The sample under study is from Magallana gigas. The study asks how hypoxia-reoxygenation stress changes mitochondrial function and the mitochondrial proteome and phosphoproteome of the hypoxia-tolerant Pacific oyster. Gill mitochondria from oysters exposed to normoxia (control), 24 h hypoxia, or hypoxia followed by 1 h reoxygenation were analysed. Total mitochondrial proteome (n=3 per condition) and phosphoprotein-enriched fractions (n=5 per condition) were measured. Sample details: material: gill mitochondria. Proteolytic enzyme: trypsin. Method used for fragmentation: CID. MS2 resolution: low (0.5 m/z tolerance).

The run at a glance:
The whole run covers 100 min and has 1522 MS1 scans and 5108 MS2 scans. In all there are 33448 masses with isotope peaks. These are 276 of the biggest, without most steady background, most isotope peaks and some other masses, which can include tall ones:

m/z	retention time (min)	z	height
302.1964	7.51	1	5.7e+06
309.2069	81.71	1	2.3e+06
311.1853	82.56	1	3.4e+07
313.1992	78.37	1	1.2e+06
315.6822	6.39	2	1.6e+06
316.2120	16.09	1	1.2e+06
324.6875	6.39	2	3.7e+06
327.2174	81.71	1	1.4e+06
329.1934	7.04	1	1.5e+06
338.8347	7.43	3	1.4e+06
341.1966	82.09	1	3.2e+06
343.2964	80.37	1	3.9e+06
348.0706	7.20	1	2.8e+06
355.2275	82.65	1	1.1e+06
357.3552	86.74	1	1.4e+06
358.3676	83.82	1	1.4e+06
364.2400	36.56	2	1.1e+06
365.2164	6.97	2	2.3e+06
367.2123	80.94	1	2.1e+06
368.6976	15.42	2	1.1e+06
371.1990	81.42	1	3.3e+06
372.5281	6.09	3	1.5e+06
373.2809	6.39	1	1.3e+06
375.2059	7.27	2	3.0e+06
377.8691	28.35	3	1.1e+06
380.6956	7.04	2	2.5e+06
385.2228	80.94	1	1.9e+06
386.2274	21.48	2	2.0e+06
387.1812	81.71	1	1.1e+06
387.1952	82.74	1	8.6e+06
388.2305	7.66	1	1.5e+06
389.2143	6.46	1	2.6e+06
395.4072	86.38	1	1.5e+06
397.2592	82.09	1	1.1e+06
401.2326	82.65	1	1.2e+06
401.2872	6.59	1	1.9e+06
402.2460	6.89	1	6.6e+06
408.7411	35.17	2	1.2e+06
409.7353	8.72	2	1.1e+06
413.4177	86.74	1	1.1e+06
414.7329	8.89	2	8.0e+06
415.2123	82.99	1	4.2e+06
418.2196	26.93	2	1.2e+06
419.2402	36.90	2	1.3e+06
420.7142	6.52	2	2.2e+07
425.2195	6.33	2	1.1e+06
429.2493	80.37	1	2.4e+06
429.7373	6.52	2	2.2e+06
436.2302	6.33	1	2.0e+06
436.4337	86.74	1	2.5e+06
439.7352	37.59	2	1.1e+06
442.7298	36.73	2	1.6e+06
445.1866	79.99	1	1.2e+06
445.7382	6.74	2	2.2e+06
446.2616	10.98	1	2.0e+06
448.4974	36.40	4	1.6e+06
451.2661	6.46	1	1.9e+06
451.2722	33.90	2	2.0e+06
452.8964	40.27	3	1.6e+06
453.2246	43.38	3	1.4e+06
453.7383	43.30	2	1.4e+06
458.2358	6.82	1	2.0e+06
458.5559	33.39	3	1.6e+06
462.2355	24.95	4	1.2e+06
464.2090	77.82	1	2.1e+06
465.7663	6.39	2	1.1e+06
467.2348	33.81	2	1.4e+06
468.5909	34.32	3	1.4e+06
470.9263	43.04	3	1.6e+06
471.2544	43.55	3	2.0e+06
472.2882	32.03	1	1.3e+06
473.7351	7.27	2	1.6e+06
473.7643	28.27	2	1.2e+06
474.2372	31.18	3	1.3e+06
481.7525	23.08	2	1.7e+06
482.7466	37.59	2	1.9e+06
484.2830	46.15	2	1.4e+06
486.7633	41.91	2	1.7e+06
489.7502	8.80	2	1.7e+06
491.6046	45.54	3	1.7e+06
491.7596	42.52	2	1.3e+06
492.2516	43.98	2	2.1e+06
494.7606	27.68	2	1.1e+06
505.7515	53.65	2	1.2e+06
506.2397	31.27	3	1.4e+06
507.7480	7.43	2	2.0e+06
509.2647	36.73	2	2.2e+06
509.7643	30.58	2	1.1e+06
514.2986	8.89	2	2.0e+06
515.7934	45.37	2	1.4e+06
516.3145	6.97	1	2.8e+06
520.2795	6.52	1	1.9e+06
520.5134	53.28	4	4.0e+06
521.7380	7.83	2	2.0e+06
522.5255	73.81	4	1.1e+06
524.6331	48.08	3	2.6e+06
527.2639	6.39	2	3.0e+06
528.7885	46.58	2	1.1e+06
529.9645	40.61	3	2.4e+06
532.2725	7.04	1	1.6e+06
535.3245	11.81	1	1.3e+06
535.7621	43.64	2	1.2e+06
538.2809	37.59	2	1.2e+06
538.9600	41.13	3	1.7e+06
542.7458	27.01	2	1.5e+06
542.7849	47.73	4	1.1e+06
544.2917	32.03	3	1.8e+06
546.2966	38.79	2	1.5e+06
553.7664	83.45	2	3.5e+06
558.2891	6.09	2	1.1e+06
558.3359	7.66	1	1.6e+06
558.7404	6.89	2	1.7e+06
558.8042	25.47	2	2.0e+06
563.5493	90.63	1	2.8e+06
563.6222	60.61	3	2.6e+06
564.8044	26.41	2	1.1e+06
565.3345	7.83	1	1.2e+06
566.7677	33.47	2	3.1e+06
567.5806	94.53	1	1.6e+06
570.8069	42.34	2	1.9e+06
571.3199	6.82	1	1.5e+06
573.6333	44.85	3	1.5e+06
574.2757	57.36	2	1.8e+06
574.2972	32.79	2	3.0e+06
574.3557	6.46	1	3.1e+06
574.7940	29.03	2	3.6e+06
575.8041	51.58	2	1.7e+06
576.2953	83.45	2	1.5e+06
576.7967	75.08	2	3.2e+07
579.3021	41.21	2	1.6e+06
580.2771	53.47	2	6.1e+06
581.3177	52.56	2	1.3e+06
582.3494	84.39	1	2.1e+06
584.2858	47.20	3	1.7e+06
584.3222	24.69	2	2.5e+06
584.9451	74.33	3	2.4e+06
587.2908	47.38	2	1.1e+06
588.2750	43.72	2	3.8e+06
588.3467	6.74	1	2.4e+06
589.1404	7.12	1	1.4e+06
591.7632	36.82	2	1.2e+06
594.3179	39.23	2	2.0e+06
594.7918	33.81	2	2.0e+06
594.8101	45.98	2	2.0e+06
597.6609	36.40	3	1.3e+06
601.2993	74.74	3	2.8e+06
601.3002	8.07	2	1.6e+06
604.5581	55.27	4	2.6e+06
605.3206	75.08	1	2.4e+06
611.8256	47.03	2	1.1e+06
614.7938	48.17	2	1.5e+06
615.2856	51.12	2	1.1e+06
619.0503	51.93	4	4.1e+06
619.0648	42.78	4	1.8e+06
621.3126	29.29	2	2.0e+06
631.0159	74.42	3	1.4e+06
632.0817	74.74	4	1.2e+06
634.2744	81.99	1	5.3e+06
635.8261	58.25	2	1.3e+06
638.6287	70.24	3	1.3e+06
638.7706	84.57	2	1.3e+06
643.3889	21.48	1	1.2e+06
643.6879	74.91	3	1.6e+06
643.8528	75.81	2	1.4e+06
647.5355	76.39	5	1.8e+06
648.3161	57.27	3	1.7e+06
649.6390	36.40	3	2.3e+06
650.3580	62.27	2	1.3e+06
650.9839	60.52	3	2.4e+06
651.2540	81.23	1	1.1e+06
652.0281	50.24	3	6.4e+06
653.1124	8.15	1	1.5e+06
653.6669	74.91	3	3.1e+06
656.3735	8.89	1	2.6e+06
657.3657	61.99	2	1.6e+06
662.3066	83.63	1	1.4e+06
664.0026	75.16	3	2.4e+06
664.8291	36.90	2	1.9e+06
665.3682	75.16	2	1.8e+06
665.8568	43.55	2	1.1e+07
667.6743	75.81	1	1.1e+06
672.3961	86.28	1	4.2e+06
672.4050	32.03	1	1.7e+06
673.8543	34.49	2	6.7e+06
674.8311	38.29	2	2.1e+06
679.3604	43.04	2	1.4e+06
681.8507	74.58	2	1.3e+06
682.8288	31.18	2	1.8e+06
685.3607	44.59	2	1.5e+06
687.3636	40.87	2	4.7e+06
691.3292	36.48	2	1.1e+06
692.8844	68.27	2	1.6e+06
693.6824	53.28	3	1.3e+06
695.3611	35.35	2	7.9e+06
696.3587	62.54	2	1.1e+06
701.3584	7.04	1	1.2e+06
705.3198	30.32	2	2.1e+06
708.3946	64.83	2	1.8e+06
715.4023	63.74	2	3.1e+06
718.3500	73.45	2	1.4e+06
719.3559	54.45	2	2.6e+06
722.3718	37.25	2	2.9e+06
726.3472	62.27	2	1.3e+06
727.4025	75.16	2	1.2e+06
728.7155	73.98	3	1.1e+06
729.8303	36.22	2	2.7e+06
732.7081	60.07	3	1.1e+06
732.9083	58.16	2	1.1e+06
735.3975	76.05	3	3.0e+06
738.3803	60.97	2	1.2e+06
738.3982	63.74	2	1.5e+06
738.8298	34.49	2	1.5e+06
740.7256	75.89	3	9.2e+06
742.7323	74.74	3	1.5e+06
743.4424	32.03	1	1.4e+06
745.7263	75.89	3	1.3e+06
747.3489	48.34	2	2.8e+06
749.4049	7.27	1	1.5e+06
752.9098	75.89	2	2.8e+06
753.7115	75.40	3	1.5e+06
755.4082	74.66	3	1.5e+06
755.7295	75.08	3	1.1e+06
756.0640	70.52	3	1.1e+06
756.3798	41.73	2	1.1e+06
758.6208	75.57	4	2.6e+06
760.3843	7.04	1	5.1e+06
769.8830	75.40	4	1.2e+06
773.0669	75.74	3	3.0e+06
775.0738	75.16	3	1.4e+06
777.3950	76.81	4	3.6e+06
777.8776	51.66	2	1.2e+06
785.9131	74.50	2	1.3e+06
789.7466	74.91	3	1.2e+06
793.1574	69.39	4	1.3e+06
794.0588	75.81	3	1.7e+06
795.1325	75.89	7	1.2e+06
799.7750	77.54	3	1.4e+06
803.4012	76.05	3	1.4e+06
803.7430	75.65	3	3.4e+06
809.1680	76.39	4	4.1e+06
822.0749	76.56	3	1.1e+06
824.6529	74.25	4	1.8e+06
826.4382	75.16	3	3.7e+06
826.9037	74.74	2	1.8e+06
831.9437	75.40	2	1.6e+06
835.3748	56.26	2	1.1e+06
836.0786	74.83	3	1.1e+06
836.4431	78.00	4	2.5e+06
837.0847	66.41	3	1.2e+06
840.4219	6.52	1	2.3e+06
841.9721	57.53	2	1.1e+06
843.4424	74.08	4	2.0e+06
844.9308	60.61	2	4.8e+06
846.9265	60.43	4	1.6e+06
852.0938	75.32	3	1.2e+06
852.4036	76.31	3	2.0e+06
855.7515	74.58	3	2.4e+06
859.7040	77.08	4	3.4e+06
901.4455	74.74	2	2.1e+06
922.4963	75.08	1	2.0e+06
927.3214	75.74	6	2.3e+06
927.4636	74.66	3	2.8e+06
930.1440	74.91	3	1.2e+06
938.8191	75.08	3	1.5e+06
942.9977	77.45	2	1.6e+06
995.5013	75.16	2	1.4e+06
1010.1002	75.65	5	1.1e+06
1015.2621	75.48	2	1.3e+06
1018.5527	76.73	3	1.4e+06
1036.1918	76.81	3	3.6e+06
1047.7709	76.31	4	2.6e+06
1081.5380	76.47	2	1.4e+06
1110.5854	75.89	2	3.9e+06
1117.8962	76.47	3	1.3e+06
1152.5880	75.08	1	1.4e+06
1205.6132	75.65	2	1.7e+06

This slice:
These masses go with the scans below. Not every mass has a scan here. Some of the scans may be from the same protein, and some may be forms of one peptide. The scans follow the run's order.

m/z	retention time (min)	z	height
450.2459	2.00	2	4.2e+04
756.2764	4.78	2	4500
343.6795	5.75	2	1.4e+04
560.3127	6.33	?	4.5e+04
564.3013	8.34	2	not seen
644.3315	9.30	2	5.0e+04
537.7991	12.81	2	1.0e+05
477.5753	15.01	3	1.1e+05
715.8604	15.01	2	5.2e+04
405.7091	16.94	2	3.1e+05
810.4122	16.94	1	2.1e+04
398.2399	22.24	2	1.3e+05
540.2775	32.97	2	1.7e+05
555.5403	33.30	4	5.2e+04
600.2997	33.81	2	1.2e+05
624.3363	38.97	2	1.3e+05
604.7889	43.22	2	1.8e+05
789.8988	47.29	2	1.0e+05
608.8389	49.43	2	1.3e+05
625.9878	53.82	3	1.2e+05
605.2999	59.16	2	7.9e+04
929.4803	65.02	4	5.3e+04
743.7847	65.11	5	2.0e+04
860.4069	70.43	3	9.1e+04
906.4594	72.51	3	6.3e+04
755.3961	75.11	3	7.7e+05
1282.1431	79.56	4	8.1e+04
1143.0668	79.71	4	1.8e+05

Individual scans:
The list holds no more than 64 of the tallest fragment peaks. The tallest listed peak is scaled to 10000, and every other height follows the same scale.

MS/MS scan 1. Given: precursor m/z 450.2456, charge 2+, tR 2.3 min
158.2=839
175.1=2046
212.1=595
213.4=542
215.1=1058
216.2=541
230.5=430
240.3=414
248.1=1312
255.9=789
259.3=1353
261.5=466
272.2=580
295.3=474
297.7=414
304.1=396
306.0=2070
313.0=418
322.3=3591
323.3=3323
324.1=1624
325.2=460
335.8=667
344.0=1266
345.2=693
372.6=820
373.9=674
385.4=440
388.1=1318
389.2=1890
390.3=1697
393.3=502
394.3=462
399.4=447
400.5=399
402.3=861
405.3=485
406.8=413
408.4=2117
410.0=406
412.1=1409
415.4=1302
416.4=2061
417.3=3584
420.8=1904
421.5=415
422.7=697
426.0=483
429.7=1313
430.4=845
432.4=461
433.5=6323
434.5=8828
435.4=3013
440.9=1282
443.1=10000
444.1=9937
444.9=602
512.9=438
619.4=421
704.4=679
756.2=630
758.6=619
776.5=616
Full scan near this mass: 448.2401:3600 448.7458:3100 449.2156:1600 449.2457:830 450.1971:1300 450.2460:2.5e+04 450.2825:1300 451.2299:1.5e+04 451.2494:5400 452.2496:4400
Proposed peptides: unidentified

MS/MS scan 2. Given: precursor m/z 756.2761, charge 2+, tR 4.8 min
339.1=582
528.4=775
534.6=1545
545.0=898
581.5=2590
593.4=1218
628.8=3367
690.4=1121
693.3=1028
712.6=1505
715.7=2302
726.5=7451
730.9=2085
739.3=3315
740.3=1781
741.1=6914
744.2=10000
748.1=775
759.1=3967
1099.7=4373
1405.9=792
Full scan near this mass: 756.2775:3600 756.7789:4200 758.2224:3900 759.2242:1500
Proposed peptides: unknown

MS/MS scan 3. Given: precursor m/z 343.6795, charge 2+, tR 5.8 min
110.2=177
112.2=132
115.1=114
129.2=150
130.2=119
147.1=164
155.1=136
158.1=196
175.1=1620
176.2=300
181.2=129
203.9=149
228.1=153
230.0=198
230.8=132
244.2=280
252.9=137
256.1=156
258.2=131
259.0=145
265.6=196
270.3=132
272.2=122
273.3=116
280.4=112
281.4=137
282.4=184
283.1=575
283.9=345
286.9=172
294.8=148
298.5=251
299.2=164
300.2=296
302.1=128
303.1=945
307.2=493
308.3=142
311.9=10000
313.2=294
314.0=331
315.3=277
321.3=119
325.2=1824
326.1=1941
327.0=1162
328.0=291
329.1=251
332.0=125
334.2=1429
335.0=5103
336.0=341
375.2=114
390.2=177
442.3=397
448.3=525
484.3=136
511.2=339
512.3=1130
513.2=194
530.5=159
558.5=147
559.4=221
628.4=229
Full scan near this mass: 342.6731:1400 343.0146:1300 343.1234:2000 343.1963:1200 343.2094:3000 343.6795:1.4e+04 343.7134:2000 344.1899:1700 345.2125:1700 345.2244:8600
Proposed peptides: not identified

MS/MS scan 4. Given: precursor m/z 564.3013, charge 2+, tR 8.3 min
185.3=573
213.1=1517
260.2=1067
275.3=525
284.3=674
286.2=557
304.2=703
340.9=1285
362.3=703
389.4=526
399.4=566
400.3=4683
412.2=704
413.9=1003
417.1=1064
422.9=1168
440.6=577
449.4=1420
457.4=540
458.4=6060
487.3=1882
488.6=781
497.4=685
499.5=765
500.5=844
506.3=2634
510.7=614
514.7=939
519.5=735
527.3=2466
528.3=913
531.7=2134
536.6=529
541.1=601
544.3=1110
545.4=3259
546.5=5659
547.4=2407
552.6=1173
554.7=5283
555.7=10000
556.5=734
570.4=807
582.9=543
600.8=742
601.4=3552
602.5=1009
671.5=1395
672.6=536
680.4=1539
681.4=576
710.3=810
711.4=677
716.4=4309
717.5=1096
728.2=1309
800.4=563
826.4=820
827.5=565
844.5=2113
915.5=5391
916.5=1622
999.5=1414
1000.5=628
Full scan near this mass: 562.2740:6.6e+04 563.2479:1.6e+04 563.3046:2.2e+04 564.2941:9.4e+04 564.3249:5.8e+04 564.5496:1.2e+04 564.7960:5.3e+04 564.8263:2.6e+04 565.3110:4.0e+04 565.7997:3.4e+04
Proposed peptides:
1. VLAQDGGSPQR	very likely
Identified fragments:
mz,ion
400.3,y(3)
487.3,y(4)
544.3,y(5)
601.4,y(6)
716.4,y(7)
844.5,y(8)
422.9,y(8)²⁺
915.5,y(9)
458.4,y(9)²⁺
514.7,y(10)²⁺
213.1,b(2)
284.3,b(3)
412.2,b(4)
527.3,b(5)
286.2,y(2)-NH3
826.4,y(8)-H2O
413.9,y(8)-H2O²⁺
449.4,y(9)-H2O²⁺
185.3,a(2)
555.7,parent-H2O²⁺
528.3,b(5)+i
602.5,y(6)+i
717.5,y(7)+i
916.5,y(9)+i

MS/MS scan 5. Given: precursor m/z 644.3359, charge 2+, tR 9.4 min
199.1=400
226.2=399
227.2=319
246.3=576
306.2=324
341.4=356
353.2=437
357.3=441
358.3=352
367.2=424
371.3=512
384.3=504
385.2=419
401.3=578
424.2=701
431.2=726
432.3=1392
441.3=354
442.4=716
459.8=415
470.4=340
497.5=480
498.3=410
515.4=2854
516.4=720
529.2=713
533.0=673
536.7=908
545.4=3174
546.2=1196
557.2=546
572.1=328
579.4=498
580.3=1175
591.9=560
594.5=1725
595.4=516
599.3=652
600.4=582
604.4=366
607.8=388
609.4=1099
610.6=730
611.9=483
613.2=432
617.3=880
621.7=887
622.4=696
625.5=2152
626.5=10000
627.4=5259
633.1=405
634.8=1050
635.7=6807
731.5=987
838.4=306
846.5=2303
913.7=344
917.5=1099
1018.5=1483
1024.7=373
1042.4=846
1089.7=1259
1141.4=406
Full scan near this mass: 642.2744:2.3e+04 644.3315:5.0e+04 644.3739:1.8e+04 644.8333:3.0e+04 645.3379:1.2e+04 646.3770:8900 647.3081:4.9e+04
Proposed peptides:
1. VVATADNGQGEVK	very likely
Identified fragments:
mz,ion
246.3,y(2)
432.3,y(4)
617.3,y(6)
731.5,y(7)
846.5,y(8)
917.5,y(9)
1018.5,y(10)
1089.7,y(11)
545.4,y(11)²⁺
199.1,b(2)
371.3,b(4)
442.4,b(5)
557.2,b(6)
1042.4,b(11)
353.2,b(4)-H2O
838.4,b(9)-H2O
1024.7,b(11)-H2O
635.7,parent-H2O²⁺

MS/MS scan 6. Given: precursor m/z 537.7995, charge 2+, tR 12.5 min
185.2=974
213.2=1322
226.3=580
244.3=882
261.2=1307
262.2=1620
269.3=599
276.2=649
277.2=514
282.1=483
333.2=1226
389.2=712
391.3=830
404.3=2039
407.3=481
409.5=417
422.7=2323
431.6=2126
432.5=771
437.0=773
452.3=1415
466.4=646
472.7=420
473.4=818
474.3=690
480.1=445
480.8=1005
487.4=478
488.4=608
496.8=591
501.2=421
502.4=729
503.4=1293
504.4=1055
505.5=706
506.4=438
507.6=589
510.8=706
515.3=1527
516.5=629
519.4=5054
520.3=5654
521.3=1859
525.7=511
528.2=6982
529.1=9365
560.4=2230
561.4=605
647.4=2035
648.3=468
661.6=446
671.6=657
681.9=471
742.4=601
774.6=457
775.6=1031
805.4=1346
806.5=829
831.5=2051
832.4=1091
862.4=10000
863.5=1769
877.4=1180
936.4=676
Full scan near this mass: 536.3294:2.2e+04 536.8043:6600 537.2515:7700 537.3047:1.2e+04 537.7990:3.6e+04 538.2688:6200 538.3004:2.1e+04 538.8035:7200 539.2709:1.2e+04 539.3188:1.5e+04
Proposed peptides:
1. VISQSGVAASR	near certain
Identified fragments:
mz,ion
262.2,y(2)
333.2,y(3)
404.3,y(4)
503.4,y(5)
560.4,y(6)
647.4,y(7)
775.6,y(8)
862.4,y(9)
488.4,y(10)²⁺
213.2,b(2)
515.3,b(5)
671.6,b(7)
742.4,b(8)
244.3,y(2)-H2O
185.2,a(2)
487.4,a(5)
529.1,parent-H2O²⁺
516.5,b(5)+i
561.4,y(6)+i
648.3,y(7)+i
863.5,y(9)+i

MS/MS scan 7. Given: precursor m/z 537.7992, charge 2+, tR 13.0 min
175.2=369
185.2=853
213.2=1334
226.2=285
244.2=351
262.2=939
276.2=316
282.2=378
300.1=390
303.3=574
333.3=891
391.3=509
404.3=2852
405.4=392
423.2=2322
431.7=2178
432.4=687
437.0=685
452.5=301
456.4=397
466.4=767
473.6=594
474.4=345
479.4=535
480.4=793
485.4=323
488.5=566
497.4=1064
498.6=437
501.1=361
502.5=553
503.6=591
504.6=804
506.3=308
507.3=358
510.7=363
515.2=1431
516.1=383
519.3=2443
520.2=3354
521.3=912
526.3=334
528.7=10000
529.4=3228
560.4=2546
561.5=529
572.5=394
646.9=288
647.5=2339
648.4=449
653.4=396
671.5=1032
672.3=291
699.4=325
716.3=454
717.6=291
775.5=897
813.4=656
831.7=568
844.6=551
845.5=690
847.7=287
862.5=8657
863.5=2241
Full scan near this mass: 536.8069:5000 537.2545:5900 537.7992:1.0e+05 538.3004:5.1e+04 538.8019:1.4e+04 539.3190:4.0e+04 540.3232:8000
Same precursor as scan 6. Recurring here: that scan's b(7), y(2), y(3), y(4), y(6), y(7), y(8) and y(9).
Proposed peptides:
1. VISQSGVAASR	near certain
Identified fragments:
mz,ion
175.2,y(1)
262.2,y(2)
333.3,y(3)
404.3,y(4)
560.4,y(6)
647.5,y(7)
775.5,y(8)
862.5,y(9)
431.7,y(9)²⁺
213.2,b(2)
515.2,b(5)
572.5,b(6)
671.5,b(7)
244.2,y(2)-H2O
485.4,y(5)-H2O
845.5,y(9)-NH3
282.2,b(3)-H2O
497.4,b(5)-H2O
653.4,b(7)-H2O
185.2,a(2)
528.7,parent-H2O²⁺
405.4,y(4)+i
498.6,b(5)-H2O+i
516.1,b(5)+i
561.5,y(6)+i
648.4,y(7)+i
672.3,b(7)+i
863.5,y(9)+i

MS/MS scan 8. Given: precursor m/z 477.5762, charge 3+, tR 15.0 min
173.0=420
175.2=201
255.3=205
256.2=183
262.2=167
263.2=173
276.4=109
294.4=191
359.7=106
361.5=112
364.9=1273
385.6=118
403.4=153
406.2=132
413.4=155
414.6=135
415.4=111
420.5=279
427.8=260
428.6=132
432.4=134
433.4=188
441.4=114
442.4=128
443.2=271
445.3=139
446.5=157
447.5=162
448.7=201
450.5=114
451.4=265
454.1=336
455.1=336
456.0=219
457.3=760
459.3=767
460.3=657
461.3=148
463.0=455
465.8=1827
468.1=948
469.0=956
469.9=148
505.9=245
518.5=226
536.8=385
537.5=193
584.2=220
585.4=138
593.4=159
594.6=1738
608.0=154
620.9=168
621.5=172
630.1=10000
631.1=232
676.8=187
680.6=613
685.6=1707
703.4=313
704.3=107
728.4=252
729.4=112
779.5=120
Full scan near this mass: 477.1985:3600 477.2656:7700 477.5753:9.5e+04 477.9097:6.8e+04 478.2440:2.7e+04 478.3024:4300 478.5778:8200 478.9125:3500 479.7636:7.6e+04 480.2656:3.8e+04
Proposed peptides:
1. ATADDKTPLDQQK	near certain
Identified fragments:
mz,ion
728.4,y(6)
364.9,y(6)²⁺
536.8,y(9)²⁺
594.6,y(10)²⁺
630.1,y(11)²⁺
680.6,y(12)²⁺
173.0,b(2)
703.4,b(7)
704.3,b(7)+i
729.4,y(6)+i

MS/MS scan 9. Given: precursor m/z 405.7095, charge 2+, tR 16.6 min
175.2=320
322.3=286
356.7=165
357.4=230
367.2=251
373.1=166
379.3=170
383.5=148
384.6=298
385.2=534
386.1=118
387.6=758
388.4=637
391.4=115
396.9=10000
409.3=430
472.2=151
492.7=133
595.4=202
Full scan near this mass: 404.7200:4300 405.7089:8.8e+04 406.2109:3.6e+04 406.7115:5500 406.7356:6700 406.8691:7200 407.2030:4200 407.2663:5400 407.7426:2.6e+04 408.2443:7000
Proposed peptides:
1. QSSVSFR	very likely
Identified fragments:
mz,ion
175.2,y(1)
322.3,y(2)
409.3,y(3)
595.4,y(5)
385.2,b(4)-NH3
396.9,parent-H2O²⁺
386.1,b(4)-NH3+i

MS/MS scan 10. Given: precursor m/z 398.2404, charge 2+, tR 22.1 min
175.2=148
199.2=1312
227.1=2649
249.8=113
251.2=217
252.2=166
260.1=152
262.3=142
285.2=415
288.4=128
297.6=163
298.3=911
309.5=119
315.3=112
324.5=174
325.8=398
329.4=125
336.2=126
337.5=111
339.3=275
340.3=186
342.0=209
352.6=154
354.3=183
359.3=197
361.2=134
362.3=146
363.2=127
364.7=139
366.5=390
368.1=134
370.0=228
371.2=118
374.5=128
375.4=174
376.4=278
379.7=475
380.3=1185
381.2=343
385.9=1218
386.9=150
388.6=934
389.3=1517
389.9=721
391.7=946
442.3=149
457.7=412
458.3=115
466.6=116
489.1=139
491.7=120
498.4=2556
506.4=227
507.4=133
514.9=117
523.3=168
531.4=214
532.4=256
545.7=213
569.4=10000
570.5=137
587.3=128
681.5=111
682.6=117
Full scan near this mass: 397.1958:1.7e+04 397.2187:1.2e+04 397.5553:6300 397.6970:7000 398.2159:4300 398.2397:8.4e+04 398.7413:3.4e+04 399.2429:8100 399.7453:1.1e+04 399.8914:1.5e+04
Proposed peptides: none found

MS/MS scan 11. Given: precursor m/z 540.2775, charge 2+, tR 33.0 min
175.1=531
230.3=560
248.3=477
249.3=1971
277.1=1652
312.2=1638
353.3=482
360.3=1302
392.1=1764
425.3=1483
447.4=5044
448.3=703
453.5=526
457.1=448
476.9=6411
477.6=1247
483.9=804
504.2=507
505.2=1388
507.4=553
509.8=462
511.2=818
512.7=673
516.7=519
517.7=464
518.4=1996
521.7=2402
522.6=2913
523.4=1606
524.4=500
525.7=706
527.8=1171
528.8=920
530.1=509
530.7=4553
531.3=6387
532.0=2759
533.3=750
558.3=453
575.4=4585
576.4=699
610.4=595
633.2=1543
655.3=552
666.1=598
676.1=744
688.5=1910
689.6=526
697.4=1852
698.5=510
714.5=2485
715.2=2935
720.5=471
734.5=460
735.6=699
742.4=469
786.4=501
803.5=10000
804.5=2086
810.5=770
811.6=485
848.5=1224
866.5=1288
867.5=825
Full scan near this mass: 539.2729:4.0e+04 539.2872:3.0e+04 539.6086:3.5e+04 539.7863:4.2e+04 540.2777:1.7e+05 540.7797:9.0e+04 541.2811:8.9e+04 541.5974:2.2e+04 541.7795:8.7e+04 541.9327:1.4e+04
Proposed peptides:
1. LYDLQSNAR	near certain
Identified fragments:
mz,ion
175.1,y(1)
360.3,y(3)
447.4,y(4)
575.4,y(5)
688.5,y(6)
803.5,y(7)
483.9,y(8)²⁺
277.1,b(2)
392.1,b(3)
505.2,b(4)
633.2,b(5)
720.5,b(6)
558.3,y(5)-NH3
786.4,y(7)-NH3
249.3,a(2)
531.3,parent-H2O²⁺
448.3,y(4)+i
576.4,y(5)+i
689.6,y(6)+i
804.5,y(7)+i

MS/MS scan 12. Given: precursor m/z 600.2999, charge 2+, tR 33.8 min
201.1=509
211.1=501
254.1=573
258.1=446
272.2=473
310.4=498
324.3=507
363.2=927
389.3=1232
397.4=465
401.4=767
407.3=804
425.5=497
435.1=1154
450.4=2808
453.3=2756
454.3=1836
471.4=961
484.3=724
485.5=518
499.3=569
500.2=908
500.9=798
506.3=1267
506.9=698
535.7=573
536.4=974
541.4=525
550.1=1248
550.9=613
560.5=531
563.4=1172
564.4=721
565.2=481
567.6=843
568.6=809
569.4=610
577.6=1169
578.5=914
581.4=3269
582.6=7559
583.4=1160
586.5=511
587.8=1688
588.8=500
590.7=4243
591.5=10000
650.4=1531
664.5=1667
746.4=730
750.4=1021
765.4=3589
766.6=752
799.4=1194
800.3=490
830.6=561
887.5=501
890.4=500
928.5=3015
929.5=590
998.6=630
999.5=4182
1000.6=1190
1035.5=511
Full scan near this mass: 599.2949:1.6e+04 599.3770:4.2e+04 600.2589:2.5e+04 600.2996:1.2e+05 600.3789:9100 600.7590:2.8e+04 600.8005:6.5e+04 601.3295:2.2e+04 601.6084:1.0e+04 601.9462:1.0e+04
Proposed peptides:
1. VTAYDSLSTSR	near certain
Identified fragments:
mz,ion
363.2,y(3)
450.4,y(4)
563.4,y(5)
650.4,y(6)
765.4,y(7)
928.5,y(8)
999.5,y(9)
201.1,b(2)
272.2,b(3)
750.4,b(7)
407.3,a(4)
591.5,parent-H2O²⁺
766.6,y(7)+i
929.5,y(8)+i
1000.6,y(9)+i

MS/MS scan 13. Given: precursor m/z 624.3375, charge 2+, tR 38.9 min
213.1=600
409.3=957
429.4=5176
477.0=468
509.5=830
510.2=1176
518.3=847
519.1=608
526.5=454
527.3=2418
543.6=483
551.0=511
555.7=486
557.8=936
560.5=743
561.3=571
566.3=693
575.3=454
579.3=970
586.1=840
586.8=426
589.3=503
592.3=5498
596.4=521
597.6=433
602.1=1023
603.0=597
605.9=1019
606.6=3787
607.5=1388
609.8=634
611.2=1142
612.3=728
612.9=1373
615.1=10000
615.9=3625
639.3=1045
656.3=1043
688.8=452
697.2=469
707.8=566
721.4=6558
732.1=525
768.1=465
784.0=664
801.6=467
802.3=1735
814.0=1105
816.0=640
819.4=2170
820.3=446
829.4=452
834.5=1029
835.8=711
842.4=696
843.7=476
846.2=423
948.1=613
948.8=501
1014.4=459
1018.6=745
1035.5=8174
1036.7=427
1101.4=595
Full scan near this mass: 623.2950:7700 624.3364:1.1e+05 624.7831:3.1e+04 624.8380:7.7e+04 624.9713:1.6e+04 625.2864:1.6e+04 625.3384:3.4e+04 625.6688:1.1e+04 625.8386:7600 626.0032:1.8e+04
Proposed peptides:
1. VISNLEYPGQK	near certain
Identified fragments:
mz,ion
429.4,y(4)
592.3,y(5)
721.4,y(6)
834.5,y(7)
1035.5,y(9)
518.3,y(9)²⁺
213.1,b(2)
527.3,b(5)
656.3,b(6)
819.4,b(7)
1101.4,b(10)
1018.6,y(9)-NH3
510.2,b(5)-NH3
639.3,b(6)-NH3
802.3,b(7)-NH3
509.5,y(9)-H2O²⁺ or b(5)-H2O
615.1,parent-H2O²⁺
820.3,b(7)+i

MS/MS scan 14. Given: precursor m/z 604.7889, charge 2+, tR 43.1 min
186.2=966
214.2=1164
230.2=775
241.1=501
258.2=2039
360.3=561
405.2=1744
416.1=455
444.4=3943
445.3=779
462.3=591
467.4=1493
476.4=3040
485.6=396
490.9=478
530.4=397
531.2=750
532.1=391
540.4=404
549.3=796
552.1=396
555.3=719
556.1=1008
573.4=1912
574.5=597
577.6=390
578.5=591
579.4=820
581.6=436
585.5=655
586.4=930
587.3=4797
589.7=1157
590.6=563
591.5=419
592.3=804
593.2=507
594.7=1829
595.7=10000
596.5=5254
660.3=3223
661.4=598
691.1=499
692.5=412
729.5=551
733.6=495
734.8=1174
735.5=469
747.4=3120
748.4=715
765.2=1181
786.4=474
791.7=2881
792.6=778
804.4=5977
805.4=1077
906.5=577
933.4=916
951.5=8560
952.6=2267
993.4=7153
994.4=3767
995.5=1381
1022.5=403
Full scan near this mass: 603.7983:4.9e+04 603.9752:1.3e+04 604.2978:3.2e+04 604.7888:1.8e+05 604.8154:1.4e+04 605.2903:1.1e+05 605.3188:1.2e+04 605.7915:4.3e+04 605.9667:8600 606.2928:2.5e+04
Proposed peptides:
1. WAFGSSEPATR	near certain
Identified fragments:
mz,ion
444.4,y(4)
573.4,y(5)
660.3,y(6)
747.4,y(7)
804.4,y(8)
951.5,y(9)
476.4,y(9)²⁺
1022.5,y(10)
258.2,b(2)
405.2,b(3)
462.3,b(4)
549.3,b(5)
933.4,b(9)
555.3,y(5)-H2O
729.5,y(7)-H2O
786.4,y(8)-H2O
467.4,y(9)-H2O²⁺
531.2,b(5)-H2O
230.2,a(2)
595.7,parent-H2O²⁺
445.3,y(4)+i
574.5,y(5)+i
661.4,y(6)+i
748.4,y(7)+i
805.4,y(8)+i
952.6,y(9)+i

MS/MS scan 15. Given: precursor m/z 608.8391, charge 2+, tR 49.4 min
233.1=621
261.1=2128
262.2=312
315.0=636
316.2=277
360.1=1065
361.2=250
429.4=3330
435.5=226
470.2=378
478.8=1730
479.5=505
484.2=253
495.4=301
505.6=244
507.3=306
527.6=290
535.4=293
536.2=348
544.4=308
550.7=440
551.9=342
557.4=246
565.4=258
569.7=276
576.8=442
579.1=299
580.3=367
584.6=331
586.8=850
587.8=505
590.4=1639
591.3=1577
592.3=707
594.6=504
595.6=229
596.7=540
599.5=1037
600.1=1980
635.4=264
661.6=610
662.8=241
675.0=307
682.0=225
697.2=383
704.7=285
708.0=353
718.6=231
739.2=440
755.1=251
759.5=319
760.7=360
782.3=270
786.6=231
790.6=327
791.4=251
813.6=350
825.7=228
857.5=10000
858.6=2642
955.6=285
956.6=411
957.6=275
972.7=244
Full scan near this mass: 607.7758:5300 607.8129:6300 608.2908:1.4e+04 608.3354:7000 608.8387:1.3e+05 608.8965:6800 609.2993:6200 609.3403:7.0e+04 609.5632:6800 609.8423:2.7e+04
Proposed peptides:
1. LFVPVGNVESR	near certain
Identified fragments:
mz,ion
857.5,y(8)
429.4,y(8)²⁺
956.6,y(9)
478.8,y(9)²⁺
261.1,b(2)
360.1,b(3)
955.6,b(9)
600.1,parent-H2O²⁺
361.2,b(3)+i
858.6,y(8)+i
957.6,y(9)+i

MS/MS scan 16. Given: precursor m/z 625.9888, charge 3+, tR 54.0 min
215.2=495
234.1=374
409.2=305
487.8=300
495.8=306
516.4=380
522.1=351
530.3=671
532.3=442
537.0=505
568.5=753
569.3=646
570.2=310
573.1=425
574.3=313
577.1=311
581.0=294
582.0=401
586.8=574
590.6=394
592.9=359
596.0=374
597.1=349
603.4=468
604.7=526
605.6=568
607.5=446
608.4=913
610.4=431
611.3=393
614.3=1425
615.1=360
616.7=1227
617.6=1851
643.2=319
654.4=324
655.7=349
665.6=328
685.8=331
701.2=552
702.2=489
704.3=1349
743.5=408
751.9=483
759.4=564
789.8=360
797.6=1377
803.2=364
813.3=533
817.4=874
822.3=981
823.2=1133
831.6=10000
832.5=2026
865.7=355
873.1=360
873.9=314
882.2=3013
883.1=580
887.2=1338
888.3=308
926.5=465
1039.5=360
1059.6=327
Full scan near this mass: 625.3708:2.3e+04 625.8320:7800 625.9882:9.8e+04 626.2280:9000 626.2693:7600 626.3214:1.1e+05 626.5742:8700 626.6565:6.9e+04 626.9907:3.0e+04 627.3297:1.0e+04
Proposed peptides:
1. ITGSFTHSDILNNIESK	near certain
Identified fragments:
mz,ion
234.1,y(2)
704.3,y(6)
817.4,y(7)
685.8,y(12)²⁺
759.4,y(13)²⁺
831.6,y(15)²⁺
882.2,y(16)²⁺
215.2,b(2)
607.5,b(6)
1059.6,b(10)
586.8,b(11)²⁺
823.2,y(15)-NH3²⁺
822.3,b(15)²⁺ or y(15)-H2O²⁺

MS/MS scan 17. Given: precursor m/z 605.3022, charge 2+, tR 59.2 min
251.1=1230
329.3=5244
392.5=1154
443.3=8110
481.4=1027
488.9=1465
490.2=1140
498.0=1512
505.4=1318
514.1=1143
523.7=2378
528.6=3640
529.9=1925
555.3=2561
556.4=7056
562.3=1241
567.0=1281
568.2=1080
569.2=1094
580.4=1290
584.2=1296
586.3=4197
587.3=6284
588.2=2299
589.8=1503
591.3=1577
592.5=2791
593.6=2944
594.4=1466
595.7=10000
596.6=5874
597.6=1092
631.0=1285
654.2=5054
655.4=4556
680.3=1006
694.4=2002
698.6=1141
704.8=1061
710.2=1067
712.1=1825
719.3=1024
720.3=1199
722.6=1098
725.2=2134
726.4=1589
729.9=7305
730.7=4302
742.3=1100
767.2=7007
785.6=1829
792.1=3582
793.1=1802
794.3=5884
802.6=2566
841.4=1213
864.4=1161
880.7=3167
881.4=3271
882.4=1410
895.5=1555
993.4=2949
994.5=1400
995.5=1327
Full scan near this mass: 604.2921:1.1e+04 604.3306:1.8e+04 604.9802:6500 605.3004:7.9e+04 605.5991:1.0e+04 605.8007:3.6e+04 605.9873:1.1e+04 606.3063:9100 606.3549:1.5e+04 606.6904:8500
Proposed peptides:
1. DYEFVLNPGR	near certain
Identified fragments:
mz,ion
329.3,y(3)
443.3,y(4)
556.4,y(5)
802.6,y(7)
555.3,b(4)
881.4,b(7)
864.4,b(7)-NH3
251.1,a(2)
882.4,b(7)+i

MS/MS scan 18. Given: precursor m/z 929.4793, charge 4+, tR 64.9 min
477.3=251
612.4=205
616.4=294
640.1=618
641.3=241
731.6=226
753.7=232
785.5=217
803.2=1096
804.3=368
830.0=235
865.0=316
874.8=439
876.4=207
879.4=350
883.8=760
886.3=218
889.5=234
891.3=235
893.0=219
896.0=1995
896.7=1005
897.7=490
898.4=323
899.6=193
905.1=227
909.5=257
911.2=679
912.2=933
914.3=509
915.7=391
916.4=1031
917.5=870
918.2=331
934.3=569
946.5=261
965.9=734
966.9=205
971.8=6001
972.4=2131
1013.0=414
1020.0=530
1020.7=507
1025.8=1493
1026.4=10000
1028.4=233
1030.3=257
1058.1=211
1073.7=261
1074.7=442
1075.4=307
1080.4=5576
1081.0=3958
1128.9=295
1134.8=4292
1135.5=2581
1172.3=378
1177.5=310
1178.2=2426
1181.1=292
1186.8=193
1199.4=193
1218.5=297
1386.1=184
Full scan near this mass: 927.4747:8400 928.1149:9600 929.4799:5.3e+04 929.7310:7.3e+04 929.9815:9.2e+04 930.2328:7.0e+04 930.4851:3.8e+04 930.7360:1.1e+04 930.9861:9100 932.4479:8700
Proposed peptides:
1. ALEYYYINPDTGSISLKKPLTEGSQSQDTLNLR	near certain
Identified fragments:
mz,ion
616.4,y(5)
946.5,y(8)
1218.5,y(11)
1058.1,y(19)²⁺
896.0,y(25)³⁺
971.8,y(27)³⁺
1025.8,y(28)³⁺
1080.4,y(29)³⁺
1134.8,y(30)³⁺
477.3,b(4)
640.1,b(5)
803.2,b(6)
916.4,b(7)
898.4,b(7)-H2O
641.3,b(5)+i
804.3,b(6)+i
899.6,b(7)-H2O+i

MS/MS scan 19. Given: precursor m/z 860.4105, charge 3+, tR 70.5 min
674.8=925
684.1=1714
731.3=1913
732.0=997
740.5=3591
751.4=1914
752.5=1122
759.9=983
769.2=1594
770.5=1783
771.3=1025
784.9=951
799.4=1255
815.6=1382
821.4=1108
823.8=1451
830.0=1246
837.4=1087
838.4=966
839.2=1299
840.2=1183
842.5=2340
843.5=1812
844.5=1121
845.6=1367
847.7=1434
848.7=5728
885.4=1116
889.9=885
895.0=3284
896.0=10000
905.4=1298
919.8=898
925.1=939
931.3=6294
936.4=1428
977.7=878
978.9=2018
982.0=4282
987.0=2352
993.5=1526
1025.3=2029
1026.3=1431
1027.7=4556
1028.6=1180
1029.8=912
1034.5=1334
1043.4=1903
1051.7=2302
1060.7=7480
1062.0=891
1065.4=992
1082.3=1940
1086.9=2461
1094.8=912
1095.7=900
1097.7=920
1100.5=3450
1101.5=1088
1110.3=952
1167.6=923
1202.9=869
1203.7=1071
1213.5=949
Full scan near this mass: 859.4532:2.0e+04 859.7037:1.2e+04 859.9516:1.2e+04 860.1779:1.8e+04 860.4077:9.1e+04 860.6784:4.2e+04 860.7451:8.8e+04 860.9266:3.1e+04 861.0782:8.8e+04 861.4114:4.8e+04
Proposed peptides:
1. SGTDVFTERPLYIGGTDFTMSER	near certain
Identified fragments:
mz,ion
770.5,y(6)
885.4,y(7)
1043.4,y(9)
1100.5,y(10)
1213.5,y(11)
936.4,y(16)²⁺
987.0,y(17)²⁺
1060.7,y(18)²⁺
1110.3,y(19)²⁺
1167.6,y(20)²⁺
837.4,b(8)
993.5,b(9)
1203.7,b(11)
684.1,b(12)²⁺
769.2,b(14)²⁺
905.4,b(17)²⁺
740.5,b(13)²⁺ or y(19)³⁺
1101.5,y(10)+i

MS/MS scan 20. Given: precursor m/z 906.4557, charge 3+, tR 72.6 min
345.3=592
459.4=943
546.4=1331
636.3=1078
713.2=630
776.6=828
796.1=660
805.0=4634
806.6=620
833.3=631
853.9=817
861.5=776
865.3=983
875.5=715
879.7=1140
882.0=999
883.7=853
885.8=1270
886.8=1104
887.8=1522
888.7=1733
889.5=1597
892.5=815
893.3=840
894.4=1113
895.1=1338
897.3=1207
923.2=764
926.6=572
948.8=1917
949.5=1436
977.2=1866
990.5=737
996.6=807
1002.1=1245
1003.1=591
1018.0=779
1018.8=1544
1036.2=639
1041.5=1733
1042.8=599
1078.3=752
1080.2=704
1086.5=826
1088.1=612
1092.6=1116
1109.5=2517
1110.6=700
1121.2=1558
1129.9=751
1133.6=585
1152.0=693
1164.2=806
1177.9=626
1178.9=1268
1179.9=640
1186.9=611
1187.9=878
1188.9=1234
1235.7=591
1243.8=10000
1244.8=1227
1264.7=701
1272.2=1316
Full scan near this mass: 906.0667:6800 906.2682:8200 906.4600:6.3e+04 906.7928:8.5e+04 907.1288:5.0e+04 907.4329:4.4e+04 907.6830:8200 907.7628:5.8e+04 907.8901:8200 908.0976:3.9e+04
Proposed peptides:
1. NNNPPVFVNLPYTTQIEETSNIGR	very likely
Identified fragments:
mz,ion
345.3,y(3)
459.4,y(4)
546.4,y(5)
776.6,y(7)
1018.8,y(9)
805.0,y(14)²⁺
861.5,y(15)²⁺
1041.5,y(18)²⁺
636.3,b(6)
996.6,b(9)
1109.5,b(10)
1036.2,b(18)²⁺
1086.5,b(19)²⁺
1243.8,b(22)²⁺
1272.2,b(23)²⁺
796.1,y(14)-H2O²⁺
1092.6,b(10)-NH3
1121.2,b(20)-H2O²⁺
1110.6,b(10)+i

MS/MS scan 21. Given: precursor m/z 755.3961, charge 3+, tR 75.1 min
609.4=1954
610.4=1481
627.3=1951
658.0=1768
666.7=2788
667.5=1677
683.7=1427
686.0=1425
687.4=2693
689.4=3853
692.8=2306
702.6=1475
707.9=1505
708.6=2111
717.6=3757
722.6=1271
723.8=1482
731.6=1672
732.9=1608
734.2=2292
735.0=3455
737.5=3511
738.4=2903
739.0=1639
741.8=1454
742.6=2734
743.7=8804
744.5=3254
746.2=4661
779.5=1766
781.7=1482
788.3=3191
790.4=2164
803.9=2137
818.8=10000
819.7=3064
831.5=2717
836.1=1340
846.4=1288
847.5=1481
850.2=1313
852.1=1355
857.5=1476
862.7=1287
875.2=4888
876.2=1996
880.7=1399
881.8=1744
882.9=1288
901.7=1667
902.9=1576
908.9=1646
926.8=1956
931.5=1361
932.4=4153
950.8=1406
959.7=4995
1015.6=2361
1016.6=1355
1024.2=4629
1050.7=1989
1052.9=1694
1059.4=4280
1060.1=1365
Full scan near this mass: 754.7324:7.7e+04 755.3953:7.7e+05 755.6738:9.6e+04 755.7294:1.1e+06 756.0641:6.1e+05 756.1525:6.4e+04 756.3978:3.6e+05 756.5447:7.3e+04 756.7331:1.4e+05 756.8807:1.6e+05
Proposed peptides:
1. GLFLTDESKDLLTAADNIEAK	near certain
Identified fragments:
mz,ion
689.4,y(6)
831.5,y(8)
932.4,y(9)
717.6,b(13)²⁺
788.3,b(15)²⁺
902.9,b(17)²⁺
959.7,b(18)²⁺
1024.2,b(19)²⁺
1059.4,b(20)²⁺

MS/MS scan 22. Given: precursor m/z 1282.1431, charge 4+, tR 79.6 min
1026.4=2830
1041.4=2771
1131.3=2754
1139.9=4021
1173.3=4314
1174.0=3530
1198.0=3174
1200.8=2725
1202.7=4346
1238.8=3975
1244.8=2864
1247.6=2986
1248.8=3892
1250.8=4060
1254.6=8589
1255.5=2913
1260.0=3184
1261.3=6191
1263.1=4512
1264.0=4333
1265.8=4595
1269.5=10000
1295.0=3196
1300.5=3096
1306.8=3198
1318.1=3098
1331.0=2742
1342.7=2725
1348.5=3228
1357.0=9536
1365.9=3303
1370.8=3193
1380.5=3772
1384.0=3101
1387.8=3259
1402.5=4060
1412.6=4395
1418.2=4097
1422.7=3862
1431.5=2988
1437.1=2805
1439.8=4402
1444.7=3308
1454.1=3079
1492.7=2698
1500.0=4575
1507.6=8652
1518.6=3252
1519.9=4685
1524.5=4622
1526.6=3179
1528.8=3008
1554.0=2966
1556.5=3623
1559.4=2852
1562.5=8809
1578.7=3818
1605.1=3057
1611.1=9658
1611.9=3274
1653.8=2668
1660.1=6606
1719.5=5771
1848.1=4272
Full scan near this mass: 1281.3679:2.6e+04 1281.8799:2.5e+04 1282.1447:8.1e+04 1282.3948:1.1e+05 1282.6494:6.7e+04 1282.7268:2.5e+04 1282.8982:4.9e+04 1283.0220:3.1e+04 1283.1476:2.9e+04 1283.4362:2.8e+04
Proposed peptides: unassigned

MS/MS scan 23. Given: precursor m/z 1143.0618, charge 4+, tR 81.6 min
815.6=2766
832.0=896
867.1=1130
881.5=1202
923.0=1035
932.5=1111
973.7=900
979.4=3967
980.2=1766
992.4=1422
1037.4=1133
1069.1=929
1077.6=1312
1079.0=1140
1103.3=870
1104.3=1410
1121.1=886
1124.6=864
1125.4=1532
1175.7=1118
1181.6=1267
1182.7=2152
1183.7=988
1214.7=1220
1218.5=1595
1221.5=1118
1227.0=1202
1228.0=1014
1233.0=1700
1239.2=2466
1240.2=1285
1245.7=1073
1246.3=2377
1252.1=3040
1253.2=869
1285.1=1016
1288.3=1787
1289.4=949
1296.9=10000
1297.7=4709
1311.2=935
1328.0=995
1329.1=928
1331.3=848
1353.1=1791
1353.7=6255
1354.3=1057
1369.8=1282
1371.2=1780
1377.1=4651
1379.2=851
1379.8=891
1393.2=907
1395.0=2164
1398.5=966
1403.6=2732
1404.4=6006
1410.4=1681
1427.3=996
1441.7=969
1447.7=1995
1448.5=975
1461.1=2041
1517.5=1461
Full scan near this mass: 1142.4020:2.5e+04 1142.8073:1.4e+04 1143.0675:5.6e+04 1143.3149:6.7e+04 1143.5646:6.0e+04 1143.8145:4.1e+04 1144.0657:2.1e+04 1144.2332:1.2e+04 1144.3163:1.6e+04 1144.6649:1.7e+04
Proposed peptides: no reliable match

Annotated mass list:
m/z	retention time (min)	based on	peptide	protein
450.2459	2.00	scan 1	unknown	-
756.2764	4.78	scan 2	unknown	-
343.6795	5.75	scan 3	unknown	-
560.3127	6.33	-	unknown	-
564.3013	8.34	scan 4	VLAQDGGSPQR	Cadherin domain-containing protein (A0A8W8LTJ8)
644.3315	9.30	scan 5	VVATADNGQGEVK	Laminin subunit alpha (K1R0Q6)
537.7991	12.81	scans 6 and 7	VISQSGVAASR	Carboxylesterase type B domain-containing protein (A0A8W8NPG4)
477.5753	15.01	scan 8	ATADDKTPLDQQK	Otopetrin-1 (K1PH08)
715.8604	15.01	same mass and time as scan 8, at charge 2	ATADDKTPLDQQK	Otopetrin-1 (K1PH08)
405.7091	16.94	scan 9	QSSVSFR	KRT5 of Homo sapiens (or a close relative), a contaminant
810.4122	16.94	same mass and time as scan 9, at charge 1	QSSVSFR	KRT5 of Homo sapiens (or a close relative), a contaminant
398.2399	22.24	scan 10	unknown	-
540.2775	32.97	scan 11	LYDLQSNAR	Laminin subunit alpha (K1R0Q6)
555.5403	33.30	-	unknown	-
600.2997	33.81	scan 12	VTAYDSLSTSR	Cadherin domain-containing protein (A0A8W8LTJ8)
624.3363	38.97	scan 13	VISNLEYPGQK	Apolipophorin (A0A8W8JX74)
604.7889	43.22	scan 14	WAFGSSEPATR	Carboxylesterase type B domain-containing protein (A0A8W8NPG4)
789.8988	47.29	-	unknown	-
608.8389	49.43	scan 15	LFVPVGNVESR	Laminin subunit alpha (K1R0Q6)
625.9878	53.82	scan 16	ITGSFTHSDILNNIESK	Apolipophorin (A0A8W8JX74)
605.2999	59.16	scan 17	DYEFVLNPGR	Laminin subunit alpha (K1R0Q6)
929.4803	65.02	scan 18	ALEYYYINPDTGSISLKKPLTEGSQSQDTLNLR	Cadherin domain-containing protein (A0A8W8LTJ8)
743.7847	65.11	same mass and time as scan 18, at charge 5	ALEYYYINPDTGSISLKKPLTEGSQSQDTLNLR	Cadherin domain-containing protein (A0A8W8LTJ8)
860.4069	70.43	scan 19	SGTDVFTERPLYIGGTDFTMSER	Laminin subunit alpha (K1R0Q6)
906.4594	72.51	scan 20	NNNPPVFVNLPYTTQIEETSNIGR	Cadherin domain-containing protein (A0A8W8LTJ8)
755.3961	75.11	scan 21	GLFLTDESKDLLTAADNIEAK	Laminin subunit alpha (K1R0Q6)
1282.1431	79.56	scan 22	unknown	-
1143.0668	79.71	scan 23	unknown	-

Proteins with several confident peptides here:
- Scans 4, 12, 18 and 20: 4 peptides of Cadherin domain-containing protein (A0A8W8LTJ8, Magallana gigas). These scans cover residues 521-531, 873-896, 2064-2096 and 2406-2416 of its 4398 residues.
- Scans 5, 11, 15, 17, 19 and 21: 6 peptides of Laminin subunit alpha (CGI_10026821, K1R0Q6, Magallana gigas). These scans cover residues 946-955, 2214-2234, 2331-2339, 3017-3027, 3177-3199 and 3534-3546 of its 3659 residues.
- Scans 6, 7 and 14: 2 peptides of Carboxylesterase type B domain-containing protein (A0A8W8NPG4, Magallana gigas). These scans cover residues 751-772 of its 2376 residues.
- Scans 13 and 16: 2 peptides of Apolipophorin (A0A8W8JX74, Magallana gigas). These scans cover residues 1549-1559 and 2890-2906 of its 5392 residues.